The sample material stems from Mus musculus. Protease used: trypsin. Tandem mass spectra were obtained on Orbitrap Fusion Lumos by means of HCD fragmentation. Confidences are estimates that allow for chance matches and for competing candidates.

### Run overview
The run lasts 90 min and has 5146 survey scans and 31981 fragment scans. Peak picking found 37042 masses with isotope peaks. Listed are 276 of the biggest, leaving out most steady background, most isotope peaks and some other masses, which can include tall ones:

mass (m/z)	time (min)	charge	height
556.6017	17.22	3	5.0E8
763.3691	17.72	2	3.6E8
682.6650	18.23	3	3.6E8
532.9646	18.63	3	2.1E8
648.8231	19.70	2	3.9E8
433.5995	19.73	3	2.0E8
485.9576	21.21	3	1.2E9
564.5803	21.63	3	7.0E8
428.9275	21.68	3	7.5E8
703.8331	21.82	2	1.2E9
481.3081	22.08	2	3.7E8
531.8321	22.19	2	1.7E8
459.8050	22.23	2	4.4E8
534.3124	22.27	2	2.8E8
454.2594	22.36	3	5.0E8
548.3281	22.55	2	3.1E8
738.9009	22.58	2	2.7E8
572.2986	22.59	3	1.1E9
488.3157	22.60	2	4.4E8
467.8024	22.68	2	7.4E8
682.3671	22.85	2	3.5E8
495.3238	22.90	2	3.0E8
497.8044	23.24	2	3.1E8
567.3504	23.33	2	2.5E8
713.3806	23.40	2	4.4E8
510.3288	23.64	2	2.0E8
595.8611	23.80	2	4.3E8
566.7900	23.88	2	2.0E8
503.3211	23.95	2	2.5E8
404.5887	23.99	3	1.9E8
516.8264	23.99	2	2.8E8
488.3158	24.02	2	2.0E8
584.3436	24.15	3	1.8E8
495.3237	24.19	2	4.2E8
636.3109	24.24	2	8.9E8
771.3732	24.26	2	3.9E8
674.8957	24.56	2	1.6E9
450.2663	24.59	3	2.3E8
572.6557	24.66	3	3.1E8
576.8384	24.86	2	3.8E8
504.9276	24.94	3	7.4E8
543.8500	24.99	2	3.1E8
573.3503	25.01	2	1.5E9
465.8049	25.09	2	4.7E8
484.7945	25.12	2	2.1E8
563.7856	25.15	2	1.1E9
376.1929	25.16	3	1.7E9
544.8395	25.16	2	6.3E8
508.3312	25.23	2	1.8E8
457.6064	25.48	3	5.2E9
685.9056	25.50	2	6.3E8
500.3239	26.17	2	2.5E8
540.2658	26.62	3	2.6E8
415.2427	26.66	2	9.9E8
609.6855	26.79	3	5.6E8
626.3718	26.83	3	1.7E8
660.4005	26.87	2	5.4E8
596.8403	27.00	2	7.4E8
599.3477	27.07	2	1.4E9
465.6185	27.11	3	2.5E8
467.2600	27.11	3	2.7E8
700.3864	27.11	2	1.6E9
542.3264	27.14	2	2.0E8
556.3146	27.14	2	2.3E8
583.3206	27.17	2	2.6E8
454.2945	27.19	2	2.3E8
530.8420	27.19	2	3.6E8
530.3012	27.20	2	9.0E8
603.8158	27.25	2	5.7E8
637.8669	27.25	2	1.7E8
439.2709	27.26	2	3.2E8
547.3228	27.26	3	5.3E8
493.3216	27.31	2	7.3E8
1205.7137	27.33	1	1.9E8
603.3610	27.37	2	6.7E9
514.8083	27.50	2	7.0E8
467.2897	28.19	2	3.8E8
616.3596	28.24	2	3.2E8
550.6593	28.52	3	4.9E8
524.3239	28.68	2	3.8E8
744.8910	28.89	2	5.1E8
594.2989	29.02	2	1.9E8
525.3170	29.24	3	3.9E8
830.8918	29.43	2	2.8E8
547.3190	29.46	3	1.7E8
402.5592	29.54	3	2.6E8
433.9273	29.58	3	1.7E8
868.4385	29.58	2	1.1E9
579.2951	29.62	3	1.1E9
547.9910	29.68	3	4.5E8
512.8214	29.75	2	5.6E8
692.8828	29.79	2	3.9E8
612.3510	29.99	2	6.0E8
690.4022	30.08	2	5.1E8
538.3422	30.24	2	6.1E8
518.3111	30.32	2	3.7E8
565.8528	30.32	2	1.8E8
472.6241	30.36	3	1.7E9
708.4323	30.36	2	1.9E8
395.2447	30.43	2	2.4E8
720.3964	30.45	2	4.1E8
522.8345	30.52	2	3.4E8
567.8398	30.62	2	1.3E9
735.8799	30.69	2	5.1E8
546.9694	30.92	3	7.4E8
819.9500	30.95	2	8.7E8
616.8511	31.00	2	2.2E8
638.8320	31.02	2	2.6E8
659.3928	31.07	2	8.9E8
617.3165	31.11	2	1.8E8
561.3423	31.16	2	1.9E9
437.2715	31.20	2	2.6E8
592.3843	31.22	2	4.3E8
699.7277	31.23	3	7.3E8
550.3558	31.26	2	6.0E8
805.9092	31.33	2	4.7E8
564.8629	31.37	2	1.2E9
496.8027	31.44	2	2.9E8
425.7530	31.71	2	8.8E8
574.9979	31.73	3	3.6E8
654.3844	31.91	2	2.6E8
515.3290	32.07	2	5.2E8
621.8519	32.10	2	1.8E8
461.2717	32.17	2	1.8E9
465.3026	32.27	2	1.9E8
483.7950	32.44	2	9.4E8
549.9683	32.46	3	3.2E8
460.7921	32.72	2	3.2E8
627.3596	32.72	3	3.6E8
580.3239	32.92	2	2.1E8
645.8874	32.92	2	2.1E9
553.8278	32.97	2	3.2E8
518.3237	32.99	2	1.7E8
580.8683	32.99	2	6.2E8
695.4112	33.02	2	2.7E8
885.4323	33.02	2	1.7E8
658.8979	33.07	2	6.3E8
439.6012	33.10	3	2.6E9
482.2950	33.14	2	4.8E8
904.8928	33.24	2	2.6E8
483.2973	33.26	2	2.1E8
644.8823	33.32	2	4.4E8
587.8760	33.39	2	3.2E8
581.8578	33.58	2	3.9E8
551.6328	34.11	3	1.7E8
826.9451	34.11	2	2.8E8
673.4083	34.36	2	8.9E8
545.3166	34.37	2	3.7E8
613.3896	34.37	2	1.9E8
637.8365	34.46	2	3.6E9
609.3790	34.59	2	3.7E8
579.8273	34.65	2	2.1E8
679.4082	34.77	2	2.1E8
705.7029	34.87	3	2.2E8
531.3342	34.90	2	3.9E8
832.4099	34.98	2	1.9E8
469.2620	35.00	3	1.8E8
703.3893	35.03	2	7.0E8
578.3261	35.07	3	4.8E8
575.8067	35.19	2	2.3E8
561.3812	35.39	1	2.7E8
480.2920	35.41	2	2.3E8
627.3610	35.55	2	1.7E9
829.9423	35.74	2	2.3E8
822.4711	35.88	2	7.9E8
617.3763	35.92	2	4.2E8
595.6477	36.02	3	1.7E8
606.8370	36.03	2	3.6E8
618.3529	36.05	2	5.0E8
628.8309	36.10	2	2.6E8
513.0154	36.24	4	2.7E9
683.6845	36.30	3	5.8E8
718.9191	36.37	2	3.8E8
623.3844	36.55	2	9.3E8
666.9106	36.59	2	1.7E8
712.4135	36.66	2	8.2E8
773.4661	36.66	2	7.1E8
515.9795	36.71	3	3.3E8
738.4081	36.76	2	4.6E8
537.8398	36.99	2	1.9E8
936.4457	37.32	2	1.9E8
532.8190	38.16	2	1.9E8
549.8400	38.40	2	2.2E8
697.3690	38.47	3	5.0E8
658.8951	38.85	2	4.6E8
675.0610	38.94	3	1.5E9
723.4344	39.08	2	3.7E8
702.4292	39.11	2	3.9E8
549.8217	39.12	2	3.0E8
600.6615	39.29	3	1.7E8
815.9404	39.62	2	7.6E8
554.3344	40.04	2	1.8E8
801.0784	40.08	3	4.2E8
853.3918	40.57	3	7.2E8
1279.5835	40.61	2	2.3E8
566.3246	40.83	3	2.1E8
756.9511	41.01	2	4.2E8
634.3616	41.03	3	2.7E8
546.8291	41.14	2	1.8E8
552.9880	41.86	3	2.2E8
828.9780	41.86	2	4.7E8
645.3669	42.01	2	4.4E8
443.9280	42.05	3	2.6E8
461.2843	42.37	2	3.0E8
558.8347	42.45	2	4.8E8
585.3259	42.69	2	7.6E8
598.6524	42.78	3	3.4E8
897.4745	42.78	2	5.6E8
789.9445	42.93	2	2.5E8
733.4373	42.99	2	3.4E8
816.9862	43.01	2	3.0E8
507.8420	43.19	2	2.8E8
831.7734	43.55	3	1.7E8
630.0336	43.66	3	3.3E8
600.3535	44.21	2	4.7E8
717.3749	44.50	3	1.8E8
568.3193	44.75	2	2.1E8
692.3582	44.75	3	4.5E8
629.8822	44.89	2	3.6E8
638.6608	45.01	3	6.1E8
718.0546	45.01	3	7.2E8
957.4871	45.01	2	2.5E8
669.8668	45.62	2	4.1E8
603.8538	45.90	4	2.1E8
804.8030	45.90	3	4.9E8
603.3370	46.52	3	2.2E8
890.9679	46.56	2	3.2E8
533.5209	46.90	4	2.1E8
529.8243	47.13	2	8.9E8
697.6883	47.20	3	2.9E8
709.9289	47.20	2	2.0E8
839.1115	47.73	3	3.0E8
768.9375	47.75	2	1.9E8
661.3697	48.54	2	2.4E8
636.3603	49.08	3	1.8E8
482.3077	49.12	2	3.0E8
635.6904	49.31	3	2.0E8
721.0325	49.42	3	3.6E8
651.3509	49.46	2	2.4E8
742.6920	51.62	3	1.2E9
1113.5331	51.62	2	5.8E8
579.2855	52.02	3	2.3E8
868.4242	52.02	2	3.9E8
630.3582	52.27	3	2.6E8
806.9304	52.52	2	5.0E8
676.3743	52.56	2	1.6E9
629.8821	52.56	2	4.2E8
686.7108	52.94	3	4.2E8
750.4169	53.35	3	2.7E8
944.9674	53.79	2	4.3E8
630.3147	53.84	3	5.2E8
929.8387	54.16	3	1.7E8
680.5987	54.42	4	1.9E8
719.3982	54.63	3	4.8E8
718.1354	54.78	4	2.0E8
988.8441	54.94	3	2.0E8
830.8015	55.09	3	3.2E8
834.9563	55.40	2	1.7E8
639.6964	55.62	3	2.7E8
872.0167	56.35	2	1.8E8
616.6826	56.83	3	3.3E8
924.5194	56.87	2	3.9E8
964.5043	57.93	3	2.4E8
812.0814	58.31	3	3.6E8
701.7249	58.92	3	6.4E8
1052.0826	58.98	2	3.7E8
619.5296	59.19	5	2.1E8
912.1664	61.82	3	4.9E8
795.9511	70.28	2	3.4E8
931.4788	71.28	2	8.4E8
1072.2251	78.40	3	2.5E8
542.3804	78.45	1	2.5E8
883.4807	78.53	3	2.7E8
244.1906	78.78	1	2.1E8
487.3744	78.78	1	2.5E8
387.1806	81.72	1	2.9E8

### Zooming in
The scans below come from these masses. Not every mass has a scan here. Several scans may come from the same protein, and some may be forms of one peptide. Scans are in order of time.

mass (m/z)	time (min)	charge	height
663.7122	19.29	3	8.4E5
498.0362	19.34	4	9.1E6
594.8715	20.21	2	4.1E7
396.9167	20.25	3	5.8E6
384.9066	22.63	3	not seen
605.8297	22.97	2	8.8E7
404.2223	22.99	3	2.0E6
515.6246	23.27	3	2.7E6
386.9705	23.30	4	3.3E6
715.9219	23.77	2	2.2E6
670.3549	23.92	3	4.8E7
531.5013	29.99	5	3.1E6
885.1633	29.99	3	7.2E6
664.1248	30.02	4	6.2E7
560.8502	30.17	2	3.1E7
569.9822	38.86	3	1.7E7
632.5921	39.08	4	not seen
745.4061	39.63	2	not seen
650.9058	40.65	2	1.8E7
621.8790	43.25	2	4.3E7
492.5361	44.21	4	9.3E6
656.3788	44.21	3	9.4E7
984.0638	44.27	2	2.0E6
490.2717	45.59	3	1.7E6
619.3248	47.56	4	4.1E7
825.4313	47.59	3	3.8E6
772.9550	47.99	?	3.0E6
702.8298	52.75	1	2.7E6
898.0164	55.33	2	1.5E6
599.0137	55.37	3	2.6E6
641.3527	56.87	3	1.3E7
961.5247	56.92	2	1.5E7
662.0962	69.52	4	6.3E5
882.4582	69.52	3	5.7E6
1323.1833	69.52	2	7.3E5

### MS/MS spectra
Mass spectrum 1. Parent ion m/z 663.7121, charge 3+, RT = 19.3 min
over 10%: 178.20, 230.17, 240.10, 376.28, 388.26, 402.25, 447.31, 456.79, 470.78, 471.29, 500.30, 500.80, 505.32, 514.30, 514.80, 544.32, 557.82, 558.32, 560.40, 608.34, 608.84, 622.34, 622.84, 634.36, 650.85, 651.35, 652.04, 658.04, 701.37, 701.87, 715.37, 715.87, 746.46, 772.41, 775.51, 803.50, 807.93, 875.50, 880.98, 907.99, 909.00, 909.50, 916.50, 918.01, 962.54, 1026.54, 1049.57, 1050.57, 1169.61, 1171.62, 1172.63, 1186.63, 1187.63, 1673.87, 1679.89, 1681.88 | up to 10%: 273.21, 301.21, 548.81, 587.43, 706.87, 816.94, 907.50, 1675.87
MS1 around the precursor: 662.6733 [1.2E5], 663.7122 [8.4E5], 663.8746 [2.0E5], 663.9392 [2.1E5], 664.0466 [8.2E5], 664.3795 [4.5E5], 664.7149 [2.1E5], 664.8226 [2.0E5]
Labelled peaks:
mz,ion
376.28,y1
447.31,y2
560.40,y3
746.46,y5
875.50,y6
962.54,y7
1049.57,y8
1186.63,y9
587.43,b1
803.50,b3
402.25,b3²⁺
470.78,b4²⁺
514.30,b5²⁺
557.82,b6²⁺
622.34,b7²⁺
650.85,b8²⁺
715.37,b9²⁺
548.81,b6-H2O²⁺
775.51,a3
658.04,precursor-NH3³⁺
230.17,cleaved tag
471.29,b4²⁺ iso1
514.80,b5²⁺ iso1
651.35,b8²⁺ iso1
1050.57,y8 iso1
1187.63,y9 iso1
ID: [TMT6plex]-K[TMT6plex]SEHSSEGELAK[TMT6plex] (prob. 0.99)
Protein: Basigin (Bsg, P18572)

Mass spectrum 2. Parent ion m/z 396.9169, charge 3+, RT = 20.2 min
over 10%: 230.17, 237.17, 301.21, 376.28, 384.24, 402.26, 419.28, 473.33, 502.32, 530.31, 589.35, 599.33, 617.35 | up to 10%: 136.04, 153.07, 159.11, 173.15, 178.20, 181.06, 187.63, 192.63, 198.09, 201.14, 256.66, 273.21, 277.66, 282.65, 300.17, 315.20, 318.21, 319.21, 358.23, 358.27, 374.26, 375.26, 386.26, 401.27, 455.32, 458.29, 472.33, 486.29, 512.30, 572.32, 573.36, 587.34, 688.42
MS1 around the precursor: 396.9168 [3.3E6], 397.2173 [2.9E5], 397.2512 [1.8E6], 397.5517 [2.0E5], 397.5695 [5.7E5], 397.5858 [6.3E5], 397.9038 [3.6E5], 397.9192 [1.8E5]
Labelled peaks:
mz,ion
376.28,y1
473.33,y2
237.17,y2²⁺
301.21,b1
402.26,b2
530.31,b3
617.35,b4
358.27,y1-H2O
455.32,y2-H2O
384.24,b2-H2O
512.30,b3-H2O
599.33,b4-H2O
273.21,a1
374.26,a2
502.32,a3
589.35,a4
230.17,cleaved tag
ID: [TMT6plex]-ATQSVPK[TMT6plex] (prob. 0.99)
Protein: GrpE protein homolog 1, mitochondrial (Grpel1, Q99LP6)

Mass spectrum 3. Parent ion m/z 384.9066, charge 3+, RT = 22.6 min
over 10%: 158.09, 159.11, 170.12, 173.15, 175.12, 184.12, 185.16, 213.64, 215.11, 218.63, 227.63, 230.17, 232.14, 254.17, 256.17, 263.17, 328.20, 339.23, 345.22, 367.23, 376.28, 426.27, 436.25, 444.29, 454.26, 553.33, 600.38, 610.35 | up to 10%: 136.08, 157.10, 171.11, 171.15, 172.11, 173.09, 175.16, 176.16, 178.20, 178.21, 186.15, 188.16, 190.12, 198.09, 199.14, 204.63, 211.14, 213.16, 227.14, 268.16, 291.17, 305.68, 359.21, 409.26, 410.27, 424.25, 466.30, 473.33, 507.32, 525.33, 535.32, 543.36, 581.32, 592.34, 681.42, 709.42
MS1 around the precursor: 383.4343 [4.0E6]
Labelled peaks:
mz,ion
175.12,y1
232.14,y2
345.22,y3
444.29,y4
543.36,y5
600.38,y6
367.23,b1
184.12,b1²⁺
454.26,b2
227.63,b2²⁺
553.33,b3
610.35,b4
305.68,b4²⁺
709.42,b5
158.09,y1-NH3
215.11,y2-NH3
328.20,y3-NH3
436.25,b2-H2O
218.63,b2-H2O²⁺
535.32,b3-H2O
268.16,b3-H2O²⁺
592.34,b4-H2O
339.23,a1
426.27,a2
525.33,a3
681.42,a5
157.10,int VG
171.11,int IG
171.15,int VV-CO
185.16,int VI-CO
199.14,int VV
213.16,int VI
256.17,int VGV
230.17,cleaved tag
ID: [TMT6plex]-HSVGVVIGR (prob. 0.99)
Protein: Far upstream element-binding protein 2 (Khsrp, Q3U0V1)

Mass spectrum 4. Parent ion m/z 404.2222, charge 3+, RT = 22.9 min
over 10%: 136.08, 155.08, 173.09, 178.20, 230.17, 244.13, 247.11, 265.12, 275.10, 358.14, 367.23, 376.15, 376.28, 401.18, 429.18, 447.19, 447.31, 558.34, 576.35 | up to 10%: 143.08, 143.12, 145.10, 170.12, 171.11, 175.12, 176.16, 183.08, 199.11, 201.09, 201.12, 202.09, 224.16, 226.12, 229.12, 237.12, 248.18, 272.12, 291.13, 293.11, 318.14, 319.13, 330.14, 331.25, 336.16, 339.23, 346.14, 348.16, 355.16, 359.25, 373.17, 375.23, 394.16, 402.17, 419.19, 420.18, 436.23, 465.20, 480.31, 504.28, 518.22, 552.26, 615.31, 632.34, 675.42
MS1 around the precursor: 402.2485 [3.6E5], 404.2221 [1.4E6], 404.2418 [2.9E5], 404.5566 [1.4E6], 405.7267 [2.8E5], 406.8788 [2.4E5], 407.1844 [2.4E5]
Labelled peaks:
mz,ion
376.28,y1
447.31,y2
224.16,y2²⁺
576.35,y3
675.42,y4
293.11,b2
394.16,b3
465.20,b4
359.25,y1-NH3
558.34,y3-H2O
275.10,b2-H2O
376.15,b3-H2O
447.19,b4-H2O
518.22,b5-H2O
265.12,a2
143.08,int AA
143.12,int AV-CO
145.10,int TA-CO
155.08,int TA-H2O
171.11,int AV
173.09,int TA
183.08,int EA-H2O
201.09,int EA
201.12,int VE-CO
226.12,int TAA-H2O
229.12,int VE
244.13,int TAA
318.14,int YTA-H2O
336.16,int YTA
136.08,immonium Y
230.17,cleaved tag
ID: EYTAAVEAK[TMT6plex] (prob. 0.99)
Protein: Prohibitin-2 (Phb2, O35129)

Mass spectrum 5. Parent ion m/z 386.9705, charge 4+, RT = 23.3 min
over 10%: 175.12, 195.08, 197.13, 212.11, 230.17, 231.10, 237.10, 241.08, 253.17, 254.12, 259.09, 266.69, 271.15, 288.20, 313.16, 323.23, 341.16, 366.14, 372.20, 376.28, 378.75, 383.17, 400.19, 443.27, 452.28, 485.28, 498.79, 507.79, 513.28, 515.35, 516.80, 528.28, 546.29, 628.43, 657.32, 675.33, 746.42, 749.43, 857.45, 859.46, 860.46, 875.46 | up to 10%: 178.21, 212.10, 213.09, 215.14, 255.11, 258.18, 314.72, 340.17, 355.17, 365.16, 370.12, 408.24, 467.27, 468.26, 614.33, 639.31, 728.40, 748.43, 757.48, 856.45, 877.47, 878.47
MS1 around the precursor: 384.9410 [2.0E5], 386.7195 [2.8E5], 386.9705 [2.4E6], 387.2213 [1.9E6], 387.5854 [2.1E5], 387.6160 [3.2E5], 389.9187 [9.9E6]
Labelled peaks:
mz,ion
376.28,y1
266.69,y2²⁺
323.23,y3²⁺
452.28,y5²⁺
516.80,y6²⁺
271.15,b2
400.19,b3
513.28,b4
515.35,y2-NH3
258.18,y2-NH3²⁺
628.43,y3-NH3
314.72,y3-NH3²⁺
757.48,y4-NH3
378.75,y4-H2O²⁺
443.27,y5-H2O²⁺
507.79,y6-H2O²⁺
254.12,b2-NH3
383.17,b3-NH3
372.20,a3
485.28,a4
231.10,int EE-CO
241.08,int EE-H2O
259.09,int EE
528.28,int RELE
230.17,cleaved tag
ID: NRELEEELRK[TMT6plex] (prob. 0.99)
Protein: C-Jun-amino-terminal kinase-interacting protein 4 (Spag9, Q58A65)

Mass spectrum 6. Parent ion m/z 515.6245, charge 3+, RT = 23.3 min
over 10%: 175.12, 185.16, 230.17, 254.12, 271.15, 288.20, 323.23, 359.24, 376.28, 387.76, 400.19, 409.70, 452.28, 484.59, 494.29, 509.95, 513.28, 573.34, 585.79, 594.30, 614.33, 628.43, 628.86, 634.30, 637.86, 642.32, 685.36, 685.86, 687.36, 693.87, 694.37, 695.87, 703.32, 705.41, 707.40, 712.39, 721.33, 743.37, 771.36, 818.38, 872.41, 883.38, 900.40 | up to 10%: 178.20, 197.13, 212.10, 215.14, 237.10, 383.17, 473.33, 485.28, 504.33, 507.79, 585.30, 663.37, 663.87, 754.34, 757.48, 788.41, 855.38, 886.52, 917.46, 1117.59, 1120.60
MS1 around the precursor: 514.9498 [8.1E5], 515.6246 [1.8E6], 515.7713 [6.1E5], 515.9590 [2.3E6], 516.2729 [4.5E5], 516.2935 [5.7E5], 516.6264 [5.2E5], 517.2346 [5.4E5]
Same neutral mass as scan 5, in a different charge state and at about the same time. Recurring here: scan 5's b2, b3, b4, y1, y3²⁺ and y5²⁺.
Labelled peaks:
mz,ion
376.28,y1
323.23,y3²⁺
387.76,y4²⁺
452.28,y5²⁺
573.34,y7²⁺
637.86,y8²⁺
271.15,b2
400.19,b3
513.28,b4
642.32,b5
771.36,b6
900.40,b7
585.30,b9²⁺
628.43,y3-NH3
757.48,y4-NH3
886.52,y5-NH3
507.79,y6-H2O²⁺
628.86,y8-H2O²⁺
707.40,y9-NH3²⁺
254.12,b2-NH3
383.17,b3-NH3
754.34,b6-NH3
883.38,b7-NH3
485.28,a4
614.33,a5
743.37,a6
872.41,a7
509.95,precursor-NH3³⁺
230.17,cleaved tag
ID: NRELEEELRK[TMT6plex] (prob. 0.99)
Protein: C-Jun-amino-terminal kinase-interacting protein 4 (Spag9, Q58A65)

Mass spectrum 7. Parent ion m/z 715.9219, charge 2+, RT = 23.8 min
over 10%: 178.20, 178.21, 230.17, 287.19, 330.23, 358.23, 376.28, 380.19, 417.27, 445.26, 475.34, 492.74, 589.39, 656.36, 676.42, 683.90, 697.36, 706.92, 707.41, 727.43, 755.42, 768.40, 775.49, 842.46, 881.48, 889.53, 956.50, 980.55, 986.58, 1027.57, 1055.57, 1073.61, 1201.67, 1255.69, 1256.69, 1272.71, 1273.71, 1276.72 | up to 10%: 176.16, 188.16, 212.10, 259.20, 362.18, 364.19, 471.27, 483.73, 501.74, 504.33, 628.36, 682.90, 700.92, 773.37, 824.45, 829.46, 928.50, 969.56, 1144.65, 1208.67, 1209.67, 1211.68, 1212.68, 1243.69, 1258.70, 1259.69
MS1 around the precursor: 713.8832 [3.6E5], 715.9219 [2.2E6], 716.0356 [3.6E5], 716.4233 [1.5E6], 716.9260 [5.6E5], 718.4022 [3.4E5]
Labelled peaks:
mz,ion
376.28,y1
475.34,y2
589.39,y3
676.42,y4
775.49,y5
889.53,y6
986.58,y7
1073.61,y8
1144.65,y9
287.19,b1
358.23,b2
445.26,b3
656.36,b5
755.42,b6
842.46,b7
956.50,b8
1055.57,b9
969.56,y7-NH3
824.45,b7-H2O
259.20,a1
330.23,a2
417.27,a3
628.36,a5
727.43,a6
928.50,a8
1027.57,a9
706.92,precursor-H2O²⁺
707.41,precursor-NH3²⁺
212.10,int PN
230.17,cleaved tag
ID: [TMT6plex]-GASPNVSNVK[TMT6plex] (prob. 0.99)
Protein: Ankyrin-1 (Ank1, Q02357)

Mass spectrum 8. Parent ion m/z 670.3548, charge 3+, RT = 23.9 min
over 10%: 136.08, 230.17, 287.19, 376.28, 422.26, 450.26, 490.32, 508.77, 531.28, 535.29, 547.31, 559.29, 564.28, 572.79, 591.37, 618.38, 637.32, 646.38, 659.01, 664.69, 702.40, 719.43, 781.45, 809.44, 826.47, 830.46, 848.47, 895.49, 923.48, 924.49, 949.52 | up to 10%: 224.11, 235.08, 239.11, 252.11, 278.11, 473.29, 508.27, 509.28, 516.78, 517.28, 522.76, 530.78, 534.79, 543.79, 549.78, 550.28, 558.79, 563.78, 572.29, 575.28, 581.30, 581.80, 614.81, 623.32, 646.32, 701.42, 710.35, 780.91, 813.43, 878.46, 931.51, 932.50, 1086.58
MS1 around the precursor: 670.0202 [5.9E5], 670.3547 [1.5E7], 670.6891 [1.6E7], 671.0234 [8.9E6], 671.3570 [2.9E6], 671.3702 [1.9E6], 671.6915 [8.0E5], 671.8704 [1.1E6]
Labelled peaks:
mz,ion
376.28,y1
490.32,y2
591.37,y3
719.43,y4
848.47,y5
949.52,y6
1086.58,y7
543.79,y7²⁺
287.19,b1
450.26,b2
547.31,b3
646.38,b4
809.44,b5
923.48,b6
530.78,b7²⁺
581.30,b8²⁺
473.29,y2-NH3
701.42,y4-H2O
702.40,y4-NH3
830.46,y5-H2O
931.51,y6-H2O
534.79,y7-H2O²⁺
572.29,b8-H2O²⁺
422.26,a2
618.38,a4
781.45,a5
895.49,a6
664.69,precursor-NH3³⁺
224.11,int NH-CO
239.11,int HT
252.11,int NH
278.11,int YN
136.08,immonium Y
230.17,cleaved tag
535.29,y7-H2O²⁺ iso1
924.49,b6 iso1
ID: [TMT6plex]-GYPVYNHTEQTNK[TMT6plex] (prob. 0.99)
Protein: Glycine N-acyltransferase-like protein (Gm4952, Q5FW57)

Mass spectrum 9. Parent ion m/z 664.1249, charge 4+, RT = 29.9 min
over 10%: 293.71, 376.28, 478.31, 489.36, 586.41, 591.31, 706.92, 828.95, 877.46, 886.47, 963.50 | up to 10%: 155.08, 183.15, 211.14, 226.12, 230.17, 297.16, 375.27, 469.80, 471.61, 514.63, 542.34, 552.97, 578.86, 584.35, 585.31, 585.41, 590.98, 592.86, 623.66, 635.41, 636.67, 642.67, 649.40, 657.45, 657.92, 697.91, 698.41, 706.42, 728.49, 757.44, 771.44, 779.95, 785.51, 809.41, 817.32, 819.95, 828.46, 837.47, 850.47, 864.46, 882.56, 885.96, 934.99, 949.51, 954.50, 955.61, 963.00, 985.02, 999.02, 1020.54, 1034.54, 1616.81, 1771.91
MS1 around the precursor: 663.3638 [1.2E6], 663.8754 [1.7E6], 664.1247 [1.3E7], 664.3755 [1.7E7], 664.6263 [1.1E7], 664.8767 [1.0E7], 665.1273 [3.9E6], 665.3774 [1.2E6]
Labelled peaks:
mz,ion
376.28,y1
489.36,y2
586.41,y3
293.71,y3²⁺
657.45,y4
728.49,y5
785.51,y6
882.56,y7
955.61,b4
478.31,b4²⁺
542.34,b5²⁺
592.86,b6²⁺
649.40,b7²⁺
706.92,b8²⁺
471.61,b8³⁺
771.44,b9²⁺
514.63,b9³⁺
828.95,b10²⁺
552.97,b10³⁺
1771.91,b11
886.47,b11²⁺
591.31,b11³⁺
934.99,b12²⁺
623.66,b12³⁺
963.50,b13²⁺
642.67,b13³⁺
999.02,b14²⁺
1034.54,b15²⁺
469.80,b4-NH3²⁺
584.35,b6-NH3²⁺
697.91,b8-H2O²⁺
698.41,b8-NH3²⁺
819.95,b10-H2O²⁺
877.46,b11-H2O²⁺
954.50,b13-H2O²⁺
155.08,int PG
183.15,int PL-CO
211.14,int PL
226.12,int PGA
297.16,int PGAA
230.17,cleaved tag
ID: [TMT6plex]-RK[TMT6plex]PDQTLDEDDPGAAPLK[TMT6plex] (prob. 0.99)
Protein: Basigin (Bsg, P18572)

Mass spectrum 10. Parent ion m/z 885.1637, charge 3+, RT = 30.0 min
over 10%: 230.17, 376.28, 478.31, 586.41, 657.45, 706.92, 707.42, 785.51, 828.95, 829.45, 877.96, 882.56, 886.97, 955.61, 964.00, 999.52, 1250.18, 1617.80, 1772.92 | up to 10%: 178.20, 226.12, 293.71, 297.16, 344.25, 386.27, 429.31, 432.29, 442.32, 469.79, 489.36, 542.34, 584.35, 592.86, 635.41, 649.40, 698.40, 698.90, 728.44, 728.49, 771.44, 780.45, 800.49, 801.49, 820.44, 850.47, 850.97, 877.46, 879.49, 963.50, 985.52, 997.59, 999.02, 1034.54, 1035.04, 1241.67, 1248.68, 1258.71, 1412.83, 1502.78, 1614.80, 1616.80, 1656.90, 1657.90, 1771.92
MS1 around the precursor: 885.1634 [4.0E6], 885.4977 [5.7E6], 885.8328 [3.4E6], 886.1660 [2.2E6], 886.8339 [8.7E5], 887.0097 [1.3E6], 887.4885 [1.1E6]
Same neutral mass as scan 9, at another charge and at about the same time. Shared peaks include that scan's y1, y2, y3, y3²⁺, y4, y5, y6 and y7.
Labelled peaks:
mz,ion
376.28,y1
489.36,y2
586.41,y3
293.71,y3²⁺
657.45,y4
728.49,y5
785.51,y6
882.56,y7
997.59,y8
1241.67,y10
386.27,b1
955.61,b4
478.31,b4²⁺
542.34,b5²⁺
592.86,b6²⁺
649.40,b7²⁺
1412.83,b8
706.92,b8²⁺
771.44,b9²⁺
1656.90,b10
828.95,b10²⁺
1771.92,b11
963.50,b13²⁺
999.02,b14²⁺
1034.54,b15²⁺
469.79,b4-NH3²⁺
584.35,b6-NH3²⁺
698.40,b8-NH3²⁺
820.44,b10-NH3²⁺
877.46,b11-H2O²⁺
877.96,b11-NH3²⁺
879.49,precursor-NH3³⁺
226.12,int PGA
297.16,int PGAA
230.17,cleaved tag
698.90,b8-NH3²⁺ iso1
707.42,b8²⁺ iso1
829.45,b10²⁺ iso1
964.00,b13²⁺ iso1
1035.04,b15²⁺ iso1
1657.90,b10 iso1
1772.92,b11 iso1
ID: [TMT6plex]-RK[TMT6plex]PDQTLDEDDPGAAPLK[TMT6plex] (prob. 0.99)
Protein: Basigin (Bsg, P18572)

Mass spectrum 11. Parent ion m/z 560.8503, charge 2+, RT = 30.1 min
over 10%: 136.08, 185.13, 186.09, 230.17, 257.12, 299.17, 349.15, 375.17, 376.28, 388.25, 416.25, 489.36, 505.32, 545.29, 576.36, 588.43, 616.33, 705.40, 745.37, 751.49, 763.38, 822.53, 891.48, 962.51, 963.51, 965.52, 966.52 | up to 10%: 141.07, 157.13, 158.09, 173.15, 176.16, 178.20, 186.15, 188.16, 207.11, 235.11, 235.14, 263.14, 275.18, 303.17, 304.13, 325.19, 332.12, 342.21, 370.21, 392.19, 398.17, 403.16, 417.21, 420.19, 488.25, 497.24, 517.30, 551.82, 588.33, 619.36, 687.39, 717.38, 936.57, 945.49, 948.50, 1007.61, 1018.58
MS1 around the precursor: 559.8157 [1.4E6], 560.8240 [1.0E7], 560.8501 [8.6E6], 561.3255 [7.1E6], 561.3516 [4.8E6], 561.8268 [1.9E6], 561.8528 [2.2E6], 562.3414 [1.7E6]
Labelled peaks:
mz,ion
376.28,y1
489.36,y2
588.43,y3
751.49,y4
822.53,y5
936.57,y6
1007.61,y7
185.13,b2
299.17,b3
370.21,b4
157.13,a2
342.21,a4
257.12,int ANA
349.15,int NAY
420.19,int ANAY
136.08,immonium Y
230.17,cleaved tag
ID: IANAYVIK[TMT6plex] (prob. 0.99)
Protein: Regulator of microtubule dynamics protein 1 (Rmdn1, Q9DCV4)

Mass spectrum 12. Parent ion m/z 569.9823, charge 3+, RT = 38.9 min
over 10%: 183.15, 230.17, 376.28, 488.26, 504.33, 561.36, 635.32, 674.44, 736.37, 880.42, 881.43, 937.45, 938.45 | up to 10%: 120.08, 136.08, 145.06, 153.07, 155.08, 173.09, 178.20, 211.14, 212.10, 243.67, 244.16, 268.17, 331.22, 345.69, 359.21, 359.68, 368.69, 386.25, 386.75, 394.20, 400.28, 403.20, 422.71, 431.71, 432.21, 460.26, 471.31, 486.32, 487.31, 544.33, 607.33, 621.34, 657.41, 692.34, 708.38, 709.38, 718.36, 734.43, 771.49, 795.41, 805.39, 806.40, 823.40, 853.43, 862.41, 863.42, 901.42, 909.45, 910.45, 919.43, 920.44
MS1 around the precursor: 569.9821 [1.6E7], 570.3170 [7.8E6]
Labelled peaks:
mz,ion
376.28,y1
504.33,y2
561.36,y3
674.44,y4
771.49,y5
386.25,y5²⁺
359.21,b1
488.26,b2
635.32,b3
736.37,b4
823.40,b5
880.42,b6
937.45,b7
486.32,y2-H2O
487.31,y2-NH3
244.16,y2-NH3²⁺
544.33,y3-NH3
657.41,y4-NH3
718.36,b4-H2O
805.39,b5-H2O
862.41,b6-H2O
919.43,b7-H2O
331.22,a1
460.26,a2
607.33,a3
708.38,a4
795.41,a5
909.45,a7
145.06,int SG
155.08,int GP
183.15,int PL-CO
211.14,int PL
212.10,int GGP
268.17,int GPL
120.08,immonium F
230.17,cleaved tag
806.40,b5-H2O iso1
881.43,b6 iso1
910.45,a7 iso1
938.45,b7 iso1
ID: [TMT6plex]-EEFTSGGPLGQK[TMT6plex] (prob. 0.99)
Protein: Platelet-activating factor acetylhydrolase IB subunit beta (Pafah1b1, P63005)

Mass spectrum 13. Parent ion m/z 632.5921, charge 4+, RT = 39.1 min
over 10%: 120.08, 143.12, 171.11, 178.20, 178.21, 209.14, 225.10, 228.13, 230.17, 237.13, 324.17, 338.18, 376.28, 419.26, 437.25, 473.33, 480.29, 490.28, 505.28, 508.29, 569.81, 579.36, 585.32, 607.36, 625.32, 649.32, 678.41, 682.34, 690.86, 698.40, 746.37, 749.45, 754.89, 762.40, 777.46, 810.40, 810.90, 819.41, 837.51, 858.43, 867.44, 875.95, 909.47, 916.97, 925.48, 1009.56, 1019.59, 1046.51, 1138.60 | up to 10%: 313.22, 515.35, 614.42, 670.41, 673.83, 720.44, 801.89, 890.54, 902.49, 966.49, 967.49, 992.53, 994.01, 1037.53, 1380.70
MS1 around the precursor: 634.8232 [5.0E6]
Labelled peaks:
mz,ion
376.28,y1
837.51,y5
419.26,y5²⁺
1009.56,y7
505.28,y7²⁺
1138.60,y8
569.81,y8²⁺
1380.70,y10
690.86,y10²⁺
754.89,y11²⁺
819.41,y12²⁺
875.95,y13²⁺
925.48,y14²⁺
994.01,y15²⁺
1037.53,y16²⁺
171.11,b2
228.13,b3
777.46,b8
890.54,b9
1019.59,b10
515.35,y2-NH3
678.41,y3-NH3
749.45,y4-NH3
992.53,y7-NH3
625.32,y9-NH3²⁺
682.34,y10-NH3²⁺
746.37,y11-NH3²⁺
810.40,y12-H2O²⁺
810.90,y12-NH3²⁺
867.44,y13-NH3²⁺
143.12,a2
209.14,int HV-CO
225.10,int SH
237.13,int HV
324.17,int SHV
338.18,int ISH
437.25,int ISHV
230.17,cleaved tag
ID: AVGLISHVLEQNQEGDAAYRK[TMT6plex] (prob. 0.99)
Protein: Methylglutaconyl-CoA hydratase, mitochondrial (Auh, Q9JLZ3)

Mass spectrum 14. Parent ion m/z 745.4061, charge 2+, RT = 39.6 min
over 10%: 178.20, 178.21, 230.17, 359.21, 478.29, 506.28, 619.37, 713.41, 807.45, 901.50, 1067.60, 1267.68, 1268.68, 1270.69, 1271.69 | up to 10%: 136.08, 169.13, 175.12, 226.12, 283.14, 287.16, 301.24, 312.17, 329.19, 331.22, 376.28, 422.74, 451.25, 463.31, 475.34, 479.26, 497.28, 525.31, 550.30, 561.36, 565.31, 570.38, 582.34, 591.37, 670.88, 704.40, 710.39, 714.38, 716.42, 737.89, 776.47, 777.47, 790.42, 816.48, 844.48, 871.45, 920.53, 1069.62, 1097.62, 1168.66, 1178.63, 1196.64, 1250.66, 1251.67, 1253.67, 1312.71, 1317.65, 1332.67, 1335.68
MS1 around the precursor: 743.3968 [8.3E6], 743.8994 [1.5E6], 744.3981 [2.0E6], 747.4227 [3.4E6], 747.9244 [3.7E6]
Labelled peaks:
mz,ion
175.12,y1
871.45,y8
359.21,b1
506.28,b2
619.37,b3
716.42,b4
844.48,b5
901.50,b6
1097.62,b8
1168.66,b9
329.19,y3-CH4SO
525.31,y5-CH4SO
582.34,y6-CH4SO
710.39,y7-CH4SO
807.45,y8-CH4SO
920.53,y9-CH4SO
1067.60,y10-CH4SO
331.22,a1
478.29,a2
591.37,a3
816.48,a5
1069.62,a8
713.41,precursor-CH4SO²⁺
283.14,int PQG
479.26,int PQGPV
550.30,int PQGPVA
230.17,cleaved tag
ID: [TMT6plex]-EFLPQGPVAM[Oxidation]R (prob. 0.99)
Protein: Methylglutaconyl-CoA hydratase, mitochondrial (Auh, Q9JLZ3)

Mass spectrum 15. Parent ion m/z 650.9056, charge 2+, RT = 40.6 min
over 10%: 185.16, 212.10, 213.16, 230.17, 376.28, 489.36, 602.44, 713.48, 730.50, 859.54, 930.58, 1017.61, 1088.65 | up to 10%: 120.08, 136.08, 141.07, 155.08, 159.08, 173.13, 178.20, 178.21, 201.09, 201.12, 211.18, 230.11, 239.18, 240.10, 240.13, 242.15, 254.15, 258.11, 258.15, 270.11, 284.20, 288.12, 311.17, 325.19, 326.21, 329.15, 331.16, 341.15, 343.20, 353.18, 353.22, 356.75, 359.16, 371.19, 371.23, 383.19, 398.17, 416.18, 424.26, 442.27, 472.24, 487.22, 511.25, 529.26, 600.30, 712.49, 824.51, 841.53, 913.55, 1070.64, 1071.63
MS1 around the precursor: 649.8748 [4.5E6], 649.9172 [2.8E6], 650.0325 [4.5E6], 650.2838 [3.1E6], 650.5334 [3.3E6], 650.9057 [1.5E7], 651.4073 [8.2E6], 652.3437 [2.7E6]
Labelled peaks:
mz,ion
376.28,y1
489.36,y2
602.44,y3
730.50,y4
859.54,y5
930.58,y6
1017.61,y7
1088.65,y8
213.16,b2
284.20,b3
371.23,b4
442.27,b5
712.49,y4-H2O
713.48,y4-NH3
841.53,y5-H2O
913.55,y6-NH3
1070.64,y8-H2O
1071.63,y8-NH3
353.22,b4-H2O
424.26,b5-H2O
185.16,a2
141.07,int AS-H2O
159.08,int AS
201.09,int AE
212.10,int ASA-H2O
230.11,int ASA
240.10,int EQ-H2O
240.13,int VAS-H2O
242.15,int QL
258.11,int EQ
258.15,int VAS
270.11,int SAE-H2O
288.12,int SAE
329.15,int AEQ
353.18,int EQL-H2O
359.16,int ASAE
371.19,int EQL
416.18,int SAEQ
230.17,cleaved tag
ID: LVASAEQLLK[TMT6plex] (prob. 0.99)
Protein: Dipeptidyl peptidase 3 (Dpp3, Q99KK7)

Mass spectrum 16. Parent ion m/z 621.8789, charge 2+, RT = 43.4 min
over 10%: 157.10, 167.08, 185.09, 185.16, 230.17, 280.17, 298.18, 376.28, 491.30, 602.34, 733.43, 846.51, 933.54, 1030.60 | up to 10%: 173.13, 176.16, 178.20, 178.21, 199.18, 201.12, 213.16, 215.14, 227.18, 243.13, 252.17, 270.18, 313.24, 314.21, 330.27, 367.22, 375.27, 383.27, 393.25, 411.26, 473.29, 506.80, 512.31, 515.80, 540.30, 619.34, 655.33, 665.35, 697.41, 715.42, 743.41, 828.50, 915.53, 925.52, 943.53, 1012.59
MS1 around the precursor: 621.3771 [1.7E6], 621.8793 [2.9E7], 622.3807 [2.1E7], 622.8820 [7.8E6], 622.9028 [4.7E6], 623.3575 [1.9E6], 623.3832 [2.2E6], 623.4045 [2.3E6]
Labelled peaks:
mz,ion
376.28,y1
491.30,y2
733.43,y4
367.22,y4²⁺
846.51,y5
933.54,y6
1030.60,y7
515.80,y7²⁺
213.16,b2
473.29,y2-H2O
602.34,y3-H2O
715.42,y4-H2O
828.50,y5-H2O
915.53,y6-H2O
1012.59,y7-H2O
506.80,y7-H2O²⁺
185.16,a2
157.10,int PS-CO
167.08,int PS-H2O
173.13,int SL-CO
185.09,int PS
199.18,int LL-CO
201.12,int SL
215.14,int LE-CO
227.18,int LL
243.13,int LE
280.17,int PSL-H2O
298.18,int PSL
314.21,int SLL
411.26,int PSLL
540.30,int PSLLE
655.33,int PSLLED
230.17,cleaved tag
ID: LVPSLLEDK[TMT6plex] (prob. 0.99)
Protein: Glycine N-acyltransferase-like protein (Gm4952, Q5FW57)

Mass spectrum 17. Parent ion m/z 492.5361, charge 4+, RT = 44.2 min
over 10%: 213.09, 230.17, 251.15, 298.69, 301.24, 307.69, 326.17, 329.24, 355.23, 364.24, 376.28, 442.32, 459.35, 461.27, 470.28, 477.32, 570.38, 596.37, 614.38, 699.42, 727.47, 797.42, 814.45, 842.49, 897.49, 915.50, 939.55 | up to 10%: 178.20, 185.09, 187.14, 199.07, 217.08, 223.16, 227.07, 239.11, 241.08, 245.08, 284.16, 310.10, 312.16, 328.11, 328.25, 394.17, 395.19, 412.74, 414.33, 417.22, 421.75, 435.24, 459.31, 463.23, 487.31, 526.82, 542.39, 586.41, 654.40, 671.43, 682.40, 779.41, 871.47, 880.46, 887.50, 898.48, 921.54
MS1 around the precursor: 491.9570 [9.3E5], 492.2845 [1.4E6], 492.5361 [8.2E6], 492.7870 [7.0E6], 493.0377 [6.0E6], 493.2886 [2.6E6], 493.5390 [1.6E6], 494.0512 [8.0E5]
Labelled peaks:
mz,ion
376.28,y1
477.32,y2
614.38,y3
307.69,y3²⁺
727.47,y4
364.24,y4²⁺
842.49,y5
421.75,y5²⁺
939.55,y6
470.28,y6²⁺
526.82,y7²⁺
329.24,b1
442.32,b2
570.38,b3
699.42,b4
814.45,b5
915.50,b6
459.31,y2-H2O
596.37,y3-H2O
298.69,y3-H2O²⁺
355.23,y4-H2O²⁺
412.74,y5-H2O²⁺
921.54,y6-H2O
461.27,y6-H2O²⁺
682.40,b4-NH3
797.42,b5-NH3
897.49,b6-H2O
898.48,b6-NH3
301.24,a1
414.33,a2
542.39,a3
671.43,a4
887.50,a6
185.09,int PD-CO
199.07,int DT-H2O
213.09,int PD
217.08,int DT
223.16,int LH-CO
227.07,int ED-H2O
239.11,int HT
245.08,int ED
251.15,int LH
326.17,int LPD
463.23,int PDLH
230.17,cleaved tag
ID: [TMT6plex]-VLQEDTLPDLHTK[TMT6plex] (prob. 0.99)
Protein: Basigin (Bsg, P18572)

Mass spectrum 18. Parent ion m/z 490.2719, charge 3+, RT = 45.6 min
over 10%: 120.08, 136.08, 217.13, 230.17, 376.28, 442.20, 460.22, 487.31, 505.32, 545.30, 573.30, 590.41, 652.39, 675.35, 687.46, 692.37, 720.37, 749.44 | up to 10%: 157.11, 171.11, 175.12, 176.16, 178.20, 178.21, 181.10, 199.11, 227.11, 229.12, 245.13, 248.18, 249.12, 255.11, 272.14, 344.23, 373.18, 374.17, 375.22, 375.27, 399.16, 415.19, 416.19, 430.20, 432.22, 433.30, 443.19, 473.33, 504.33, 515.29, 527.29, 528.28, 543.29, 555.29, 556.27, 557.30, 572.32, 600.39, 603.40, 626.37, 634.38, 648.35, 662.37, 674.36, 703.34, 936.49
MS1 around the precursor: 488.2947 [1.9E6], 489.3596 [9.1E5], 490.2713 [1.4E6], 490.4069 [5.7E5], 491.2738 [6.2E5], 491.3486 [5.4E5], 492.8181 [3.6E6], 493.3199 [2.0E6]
Labelled peaks:
mz,ion
376.28,y1
505.32,y2
652.39,y3
749.44,y4
375.22,y4²⁺
272.14,b2
373.18,b3
460.22,b4
573.30,b5
720.37,b6
487.31,y2-H2O
634.38,y3-H2O
255.11,b2-NH3
442.20,b4-H2O
443.19,b4-NH3
555.29,b5-H2O
556.27,b5-NH3
703.34,b6-NH3
432.22,a4
545.30,a5
692.37,a6
217.13,int FP-CO
245.13,int FP
374.17,int PFE
120.08,immonium F
230.17,cleaved tag
ID: RDTSLFPFEK[TMT6plex] (prob. 0.99)
Protein: Large ribosomal subunit protein mL40 (Mrpl40, Q9Z2Q5)

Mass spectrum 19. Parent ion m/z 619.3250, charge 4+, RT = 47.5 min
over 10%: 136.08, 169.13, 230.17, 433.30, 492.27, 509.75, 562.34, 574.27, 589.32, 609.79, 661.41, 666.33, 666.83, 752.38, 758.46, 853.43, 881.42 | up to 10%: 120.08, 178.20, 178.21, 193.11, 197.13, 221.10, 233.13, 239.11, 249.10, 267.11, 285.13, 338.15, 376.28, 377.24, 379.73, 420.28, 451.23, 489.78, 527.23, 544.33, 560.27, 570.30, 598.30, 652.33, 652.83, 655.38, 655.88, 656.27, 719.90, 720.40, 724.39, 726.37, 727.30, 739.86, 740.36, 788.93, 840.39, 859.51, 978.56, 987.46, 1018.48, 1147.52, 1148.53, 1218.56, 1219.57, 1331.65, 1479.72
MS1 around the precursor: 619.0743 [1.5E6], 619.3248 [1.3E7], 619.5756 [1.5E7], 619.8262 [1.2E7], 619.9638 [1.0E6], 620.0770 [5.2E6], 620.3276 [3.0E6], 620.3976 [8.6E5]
Labelled peaks:
mz,ion
376.28,y1
433.30,y2
562.34,y3
661.41,y4
758.46,y5
379.73,y5²⁺
859.51,y6
377.24,b1
492.27,b2
589.32,b3
752.38,b4
881.42,b5
1018.48,b6
509.75,b6²⁺
1147.52,b7
574.27,b7²⁺
1218.56,b8
609.79,b8²⁺
1331.65,b9
666.33,b9²⁺
739.86,b10²⁺
544.33,y3-H2O
978.56,y7-H2O
489.78,y7-H2O²⁺
655.38,y10-H2O²⁺
719.90,y11-H2O²⁺
724.39,a4
853.43,a5
169.13,int PV-CO
197.13,int PV
221.10,int HT-H2O
239.11,int HT
249.10,int EH-H2O
267.11,int EH
285.13,int FH
338.15,int HEA
451.23,int HEAL
527.23,int PYEH
656.27,int PYEHE
727.30,int PYEHEA
120.08,immonium F
136.08,immonium Y
230.17,cleaved tag
655.88,y10-H2O²⁺ iso1
666.83,b9²⁺ iso1
720.40,y11-H2O²⁺ iso1
740.36,b10²⁺ iso1
1148.53,b7 iso1
1219.57,b8 iso1
ID: [TMT6plex]-FDPYEHEALFHTPVEGK[TMT6plex] (prob. 0.99)
Protein: GrpE protein homolog 1, mitochondrial (Grpel1, Q99LP6)

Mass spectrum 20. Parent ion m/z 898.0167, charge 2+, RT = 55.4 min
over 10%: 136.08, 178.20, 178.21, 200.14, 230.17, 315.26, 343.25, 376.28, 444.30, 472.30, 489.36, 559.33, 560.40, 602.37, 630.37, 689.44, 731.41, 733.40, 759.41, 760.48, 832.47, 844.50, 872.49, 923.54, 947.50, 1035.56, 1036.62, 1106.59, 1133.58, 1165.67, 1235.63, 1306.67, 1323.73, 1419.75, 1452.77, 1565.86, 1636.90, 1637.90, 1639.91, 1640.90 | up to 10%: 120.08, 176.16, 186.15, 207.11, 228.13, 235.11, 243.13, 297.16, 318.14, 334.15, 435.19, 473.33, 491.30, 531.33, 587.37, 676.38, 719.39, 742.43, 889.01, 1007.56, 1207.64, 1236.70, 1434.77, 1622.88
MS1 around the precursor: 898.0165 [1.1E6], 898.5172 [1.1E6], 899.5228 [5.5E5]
Labelled peaks:
mz,ion
376.28,y1
489.36,y2
560.40,y3
689.44,y4
760.48,y5
923.54,y6
1036.62,y7
1165.67,y8
1236.70,y9
1323.73,y10
1452.77,y11
343.25,b1
472.30,b2
559.33,b3
630.37,b4
759.41,b5
872.49,b6
1035.56,b7
1106.59,b8
1235.63,b9
1306.67,b10
1419.75,b11
1434.77,y11-H2O
315.26,a1
444.30,a2
531.33,a3
602.37,a4
731.41,a5
844.50,a6
1007.56,a7
1207.64,a9
889.01,precursor-H2O²⁺
207.11,int YA-CO
235.11,int YA
243.13,int EL
435.19,int YAEA
136.08,immonium Y
230.17,cleaved tag
ID: [TMT6plex]-LESAELYAEAIK[TMT6plex] (prob. 0.99)
Protein: Large ribosomal subunit protein mL40 (Mrpl40, Q9Z2Q5)

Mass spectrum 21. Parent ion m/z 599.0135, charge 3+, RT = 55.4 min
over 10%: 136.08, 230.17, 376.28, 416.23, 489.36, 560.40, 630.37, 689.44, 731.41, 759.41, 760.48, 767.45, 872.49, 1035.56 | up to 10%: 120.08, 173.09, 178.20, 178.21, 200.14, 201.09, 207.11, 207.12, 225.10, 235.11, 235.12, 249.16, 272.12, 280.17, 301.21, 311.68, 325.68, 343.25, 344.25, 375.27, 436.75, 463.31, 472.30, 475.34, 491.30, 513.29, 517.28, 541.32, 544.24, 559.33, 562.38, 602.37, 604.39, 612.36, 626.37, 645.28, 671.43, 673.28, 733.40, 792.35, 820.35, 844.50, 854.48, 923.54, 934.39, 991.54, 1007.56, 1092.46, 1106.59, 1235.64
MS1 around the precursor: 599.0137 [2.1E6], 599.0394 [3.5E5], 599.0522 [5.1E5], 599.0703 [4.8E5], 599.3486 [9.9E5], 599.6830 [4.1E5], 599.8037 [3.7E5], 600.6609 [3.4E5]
Same neutral mass as scan 20, in a different charge state and at about the same time. Recurring here: that scan's b8, b9, y1, y2, y3, y4, y5 and y6.
Labelled peaks:
mz,ion
376.28,y1
489.36,y2
560.40,y3
689.44,y4
760.48,y5
923.54,y6
343.25,b1
472.30,b2
559.33,b3
630.37,b4
759.41,b5
872.49,b6
1035.56,b7
1106.59,b8
1235.64,b9
671.43,y4-H2O
541.32,b3-H2O
612.36,b4-H2O
854.48,b6-H2O
602.37,a4
731.41,a5
844.50,a6
1007.56,a7
173.09,int AE-CO
201.09,int AE
207.11,int YA-CO
235.11,int YA
272.12,int AEA
136.08,immonium Y
230.17,cleaved tag
ID: [TMT6plex]-LESAELYAEAIK[TMT6plex] (prob. 0.99)
Protein: Large ribosomal subunit protein mL40 (Mrpl40, Q9Z2Q5)

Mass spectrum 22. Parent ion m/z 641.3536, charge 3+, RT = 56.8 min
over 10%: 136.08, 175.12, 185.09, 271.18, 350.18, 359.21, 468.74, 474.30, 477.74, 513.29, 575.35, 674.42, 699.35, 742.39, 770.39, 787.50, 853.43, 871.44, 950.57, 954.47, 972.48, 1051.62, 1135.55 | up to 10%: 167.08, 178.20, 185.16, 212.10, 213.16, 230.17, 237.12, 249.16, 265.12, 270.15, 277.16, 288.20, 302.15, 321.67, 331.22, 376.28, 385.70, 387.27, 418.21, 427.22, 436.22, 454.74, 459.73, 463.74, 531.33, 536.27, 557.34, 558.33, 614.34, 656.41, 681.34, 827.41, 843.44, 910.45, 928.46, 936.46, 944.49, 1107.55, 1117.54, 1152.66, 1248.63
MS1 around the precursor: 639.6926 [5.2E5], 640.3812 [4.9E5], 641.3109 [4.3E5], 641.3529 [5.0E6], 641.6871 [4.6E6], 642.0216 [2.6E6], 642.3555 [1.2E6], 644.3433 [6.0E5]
Labelled peaks:
mz,ion
175.12,y1
288.20,y2
387.27,y3
474.30,y4
575.35,y5
674.42,y6
787.50,y7
950.57,y8
1051.62,y9
1152.66,y10
359.21,b1
513.29,b3
699.35,b5
770.39,b6
871.44,b7
972.48,b8
1135.55,b9
1248.63,b10
271.18,y2-NH3
557.34,y5-H2O
558.33,y5-NH3
656.41,y6-H2O
681.34,b5-H2O
853.43,b7-H2O
954.47,b8-H2O
1117.54,b9-H2O
331.22,a1
742.39,a6
843.44,a7
944.49,a8
1107.55,a9
185.16,int LV-CO
213.16,int LV
237.12,int TY-CO
249.16,int YL-CO
265.12,int TY
277.16,int YL
136.08,immonium Y
230.17,cleaved tag
ID: [TMT6plex]-EPGEGATTYLVTSVLR (prob. 0.99)
Protein: Ig-like domain-containing protein (Q9DCD9)

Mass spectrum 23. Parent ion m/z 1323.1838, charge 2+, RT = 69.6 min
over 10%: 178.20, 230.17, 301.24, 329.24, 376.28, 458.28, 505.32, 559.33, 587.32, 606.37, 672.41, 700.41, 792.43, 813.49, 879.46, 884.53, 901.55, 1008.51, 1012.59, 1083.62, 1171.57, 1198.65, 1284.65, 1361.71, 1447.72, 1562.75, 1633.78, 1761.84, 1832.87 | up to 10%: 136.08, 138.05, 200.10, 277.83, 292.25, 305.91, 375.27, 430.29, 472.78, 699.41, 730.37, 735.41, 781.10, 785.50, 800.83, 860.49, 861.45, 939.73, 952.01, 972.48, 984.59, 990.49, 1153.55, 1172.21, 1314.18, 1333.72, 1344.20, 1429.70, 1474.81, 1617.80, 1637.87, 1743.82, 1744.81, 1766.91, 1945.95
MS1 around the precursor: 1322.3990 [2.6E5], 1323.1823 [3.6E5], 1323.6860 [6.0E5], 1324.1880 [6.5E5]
Labelled peaks:
mz,ion
376.28,y1
505.32,y2
606.37,y3
735.41,y4
792.43,y5
879.46,y6
1008.51,y7
1171.57,y8
1284.65,y9
1447.72,y10
1562.75,y11
1633.78,y12
1761.84,y13
1832.87,y14
1945.95,y15
329.24,b1
458.28,b2
587.32,b3
700.41,b4
813.49,b5
884.53,b6
1012.59,b7
1083.62,b8
1198.65,b9
1361.71,b10
1474.81,b11
1637.87,b12
1766.91,b13
861.45,y6-H2O
990.49,y7-H2O
1153.55,y8-H2O
1429.70,y10-H2O
1743.82,y13-H2O
1744.81,y13-NH3
301.24,a1
430.29,a2
559.33,a3
672.41,a4
785.50,a5
984.59,a7
1333.72,a10
1314.18,precursor-H2O²⁺
200.10,int AQ
136.08,immonium Y
230.17,cleaved tag
ID: [TMT6plex]-VEEILAQADYLYESGETEK[TMT6plex] (prob. 0.99)
Protein: Regulator of microtubule dynamics protein 1 (Rmdn1, Q9DCV4)

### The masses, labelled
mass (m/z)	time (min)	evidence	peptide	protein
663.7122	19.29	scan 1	[TMT6plex]-K[TMT6plex]SEHSSEGELAK[TMT6plex]	Bsg
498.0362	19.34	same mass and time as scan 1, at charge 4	[TMT6plex]-K[TMT6plex]SEHSSEGELAK[TMT6plex]	Bsg
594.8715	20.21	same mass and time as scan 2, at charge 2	[TMT6plex]-ATQSVPK[TMT6plex]	Grpel1
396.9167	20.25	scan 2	[TMT6plex]-ATQSVPK[TMT6plex]	Grpel1
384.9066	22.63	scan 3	[TMT6plex]-HSVGVVIGR	Khsrp
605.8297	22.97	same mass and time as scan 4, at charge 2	EYTAAVEAK[TMT6plex]	Phb2
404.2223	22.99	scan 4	EYTAAVEAK[TMT6plex]	Phb2
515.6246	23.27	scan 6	NRELEEELRK[TMT6plex]	Spag9
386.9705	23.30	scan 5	NRELEEELRK[TMT6plex]	Spag9
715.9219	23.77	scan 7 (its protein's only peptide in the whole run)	[TMT6plex]-GASPNVSNVK[TMT6plex]	Ank1 (rests on one peptide)
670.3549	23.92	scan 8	[TMT6plex]-GYPVYNHTEQTNK[TMT6plex]	Gm4952
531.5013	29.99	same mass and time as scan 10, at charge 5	[TMT6plex]-RK[TMT6plex]PDQTLDEDDPGAAPLK[TMT6plex]	Bsg
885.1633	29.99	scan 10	[TMT6plex]-RK[TMT6plex]PDQTLDEDDPGAAPLK[TMT6plex]	Bsg
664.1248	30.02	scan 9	[TMT6plex]-RK[TMT6plex]PDQTLDEDDPGAAPLK[TMT6plex]	Bsg
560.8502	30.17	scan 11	IANAYVIK[TMT6plex]	Rmdn1
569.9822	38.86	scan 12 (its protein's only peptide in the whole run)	[TMT6plex]-EEFTSGGPLGQK[TMT6plex]	Pafah1b1 (rests on one peptide)
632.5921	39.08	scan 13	AVGLISHVLEQNQEGDAAYRK[TMT6plex]	Auh
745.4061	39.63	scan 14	[TMT6plex]-EFLPQGPVAM[Oxidation]R	Auh
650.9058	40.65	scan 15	LVASAEQLLK[TMT6plex]	Dpp3
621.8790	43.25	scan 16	LVPSLLEDK[TMT6plex]	Gm4952
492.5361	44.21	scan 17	[TMT6plex]-VLQEDTLPDLHTK[TMT6plex]	Bsg
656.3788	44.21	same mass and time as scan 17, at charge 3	[TMT6plex]-VLQEDTLPDLHTK[TMT6plex]	Bsg
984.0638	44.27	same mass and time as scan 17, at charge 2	[TMT6plex]-VLQEDTLPDLHTK[TMT6plex]	Bsg
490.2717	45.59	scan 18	RDTSLFPFEK[TMT6plex]	Mrpl40
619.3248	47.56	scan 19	[TMT6plex]-FDPYEHEALFHTPVEGK[TMT6plex]	Grpel1
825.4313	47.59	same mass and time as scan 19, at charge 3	[TMT6plex]-FDPYEHEALFHTPVEGK[TMT6plex]	Grpel1
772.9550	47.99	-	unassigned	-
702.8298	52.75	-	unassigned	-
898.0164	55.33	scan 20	[TMT6plex]-LESAELYAEAIK[TMT6plex]	Mrpl40
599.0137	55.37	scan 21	[TMT6plex]-LESAELYAEAIK[TMT6plex]	Mrpl40
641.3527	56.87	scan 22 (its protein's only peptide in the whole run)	[TMT6plex]-EPGEGATTYLVTSVLR	Ig-like domain-containing protein (Q9DCD9) (rests on one peptide)
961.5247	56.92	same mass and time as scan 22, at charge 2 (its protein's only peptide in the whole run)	[TMT6plex]-EPGEGATTYLVTSVLR	Ig-like domain-containing protein (Q9DCD9) (rests on one peptide)
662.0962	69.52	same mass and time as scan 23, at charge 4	[TMT6plex]-VEEILAQADYLYESGETEK[TMT6plex]	Rmdn1
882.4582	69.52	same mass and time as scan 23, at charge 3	[TMT6plex]-VEEILAQADYLYESGETEK[TMT6plex]	Rmdn1
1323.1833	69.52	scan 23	[TMT6plex]-VEEILAQADYLYESGETEK[TMT6plex]	Rmdn1

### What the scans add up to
- Scans 1, 9, 10 and 17: 3 peptides of Basigin (Bsg, P18572). These scans cover residues 177-189, 228-239 and 353-370 of its 389 residues.
- Scans 2 and 19: 2 peptides of GrpE protein homolog 1, mitochondrial (Grpel1, Q99LP6). These scans cover residues 121-127 and 170-186 of its 217 residues.
- Scans 8 and 16: 2 peptides of Glycine N-acyltransferase-like protein (Gm4952, Q5FW57). These scans cover residues 142-150 and 258-270 of its 296 residues.
- Scans 11 and 23: 2 peptides of Regulator of microtubule dynamics protein 1 (Rmdn1, Q9DCV4). These scans cover residues 78-96 and 179-186 of its 305 residues.
- Scans 13 and 14: 2 peptides of Methylglutaconyl-CoA hydratase, mitochondrial (Auh, Q9JLZ3). These scans cover residues 225-245 and 252-262 of its 314 residues.
- Scans 18, 20 and 21: 2 peptides of Large ribosomal subunit protein mL40 (Mrpl40, Q9Z2Q5). These scans cover residues 152-173 of its 206 residues.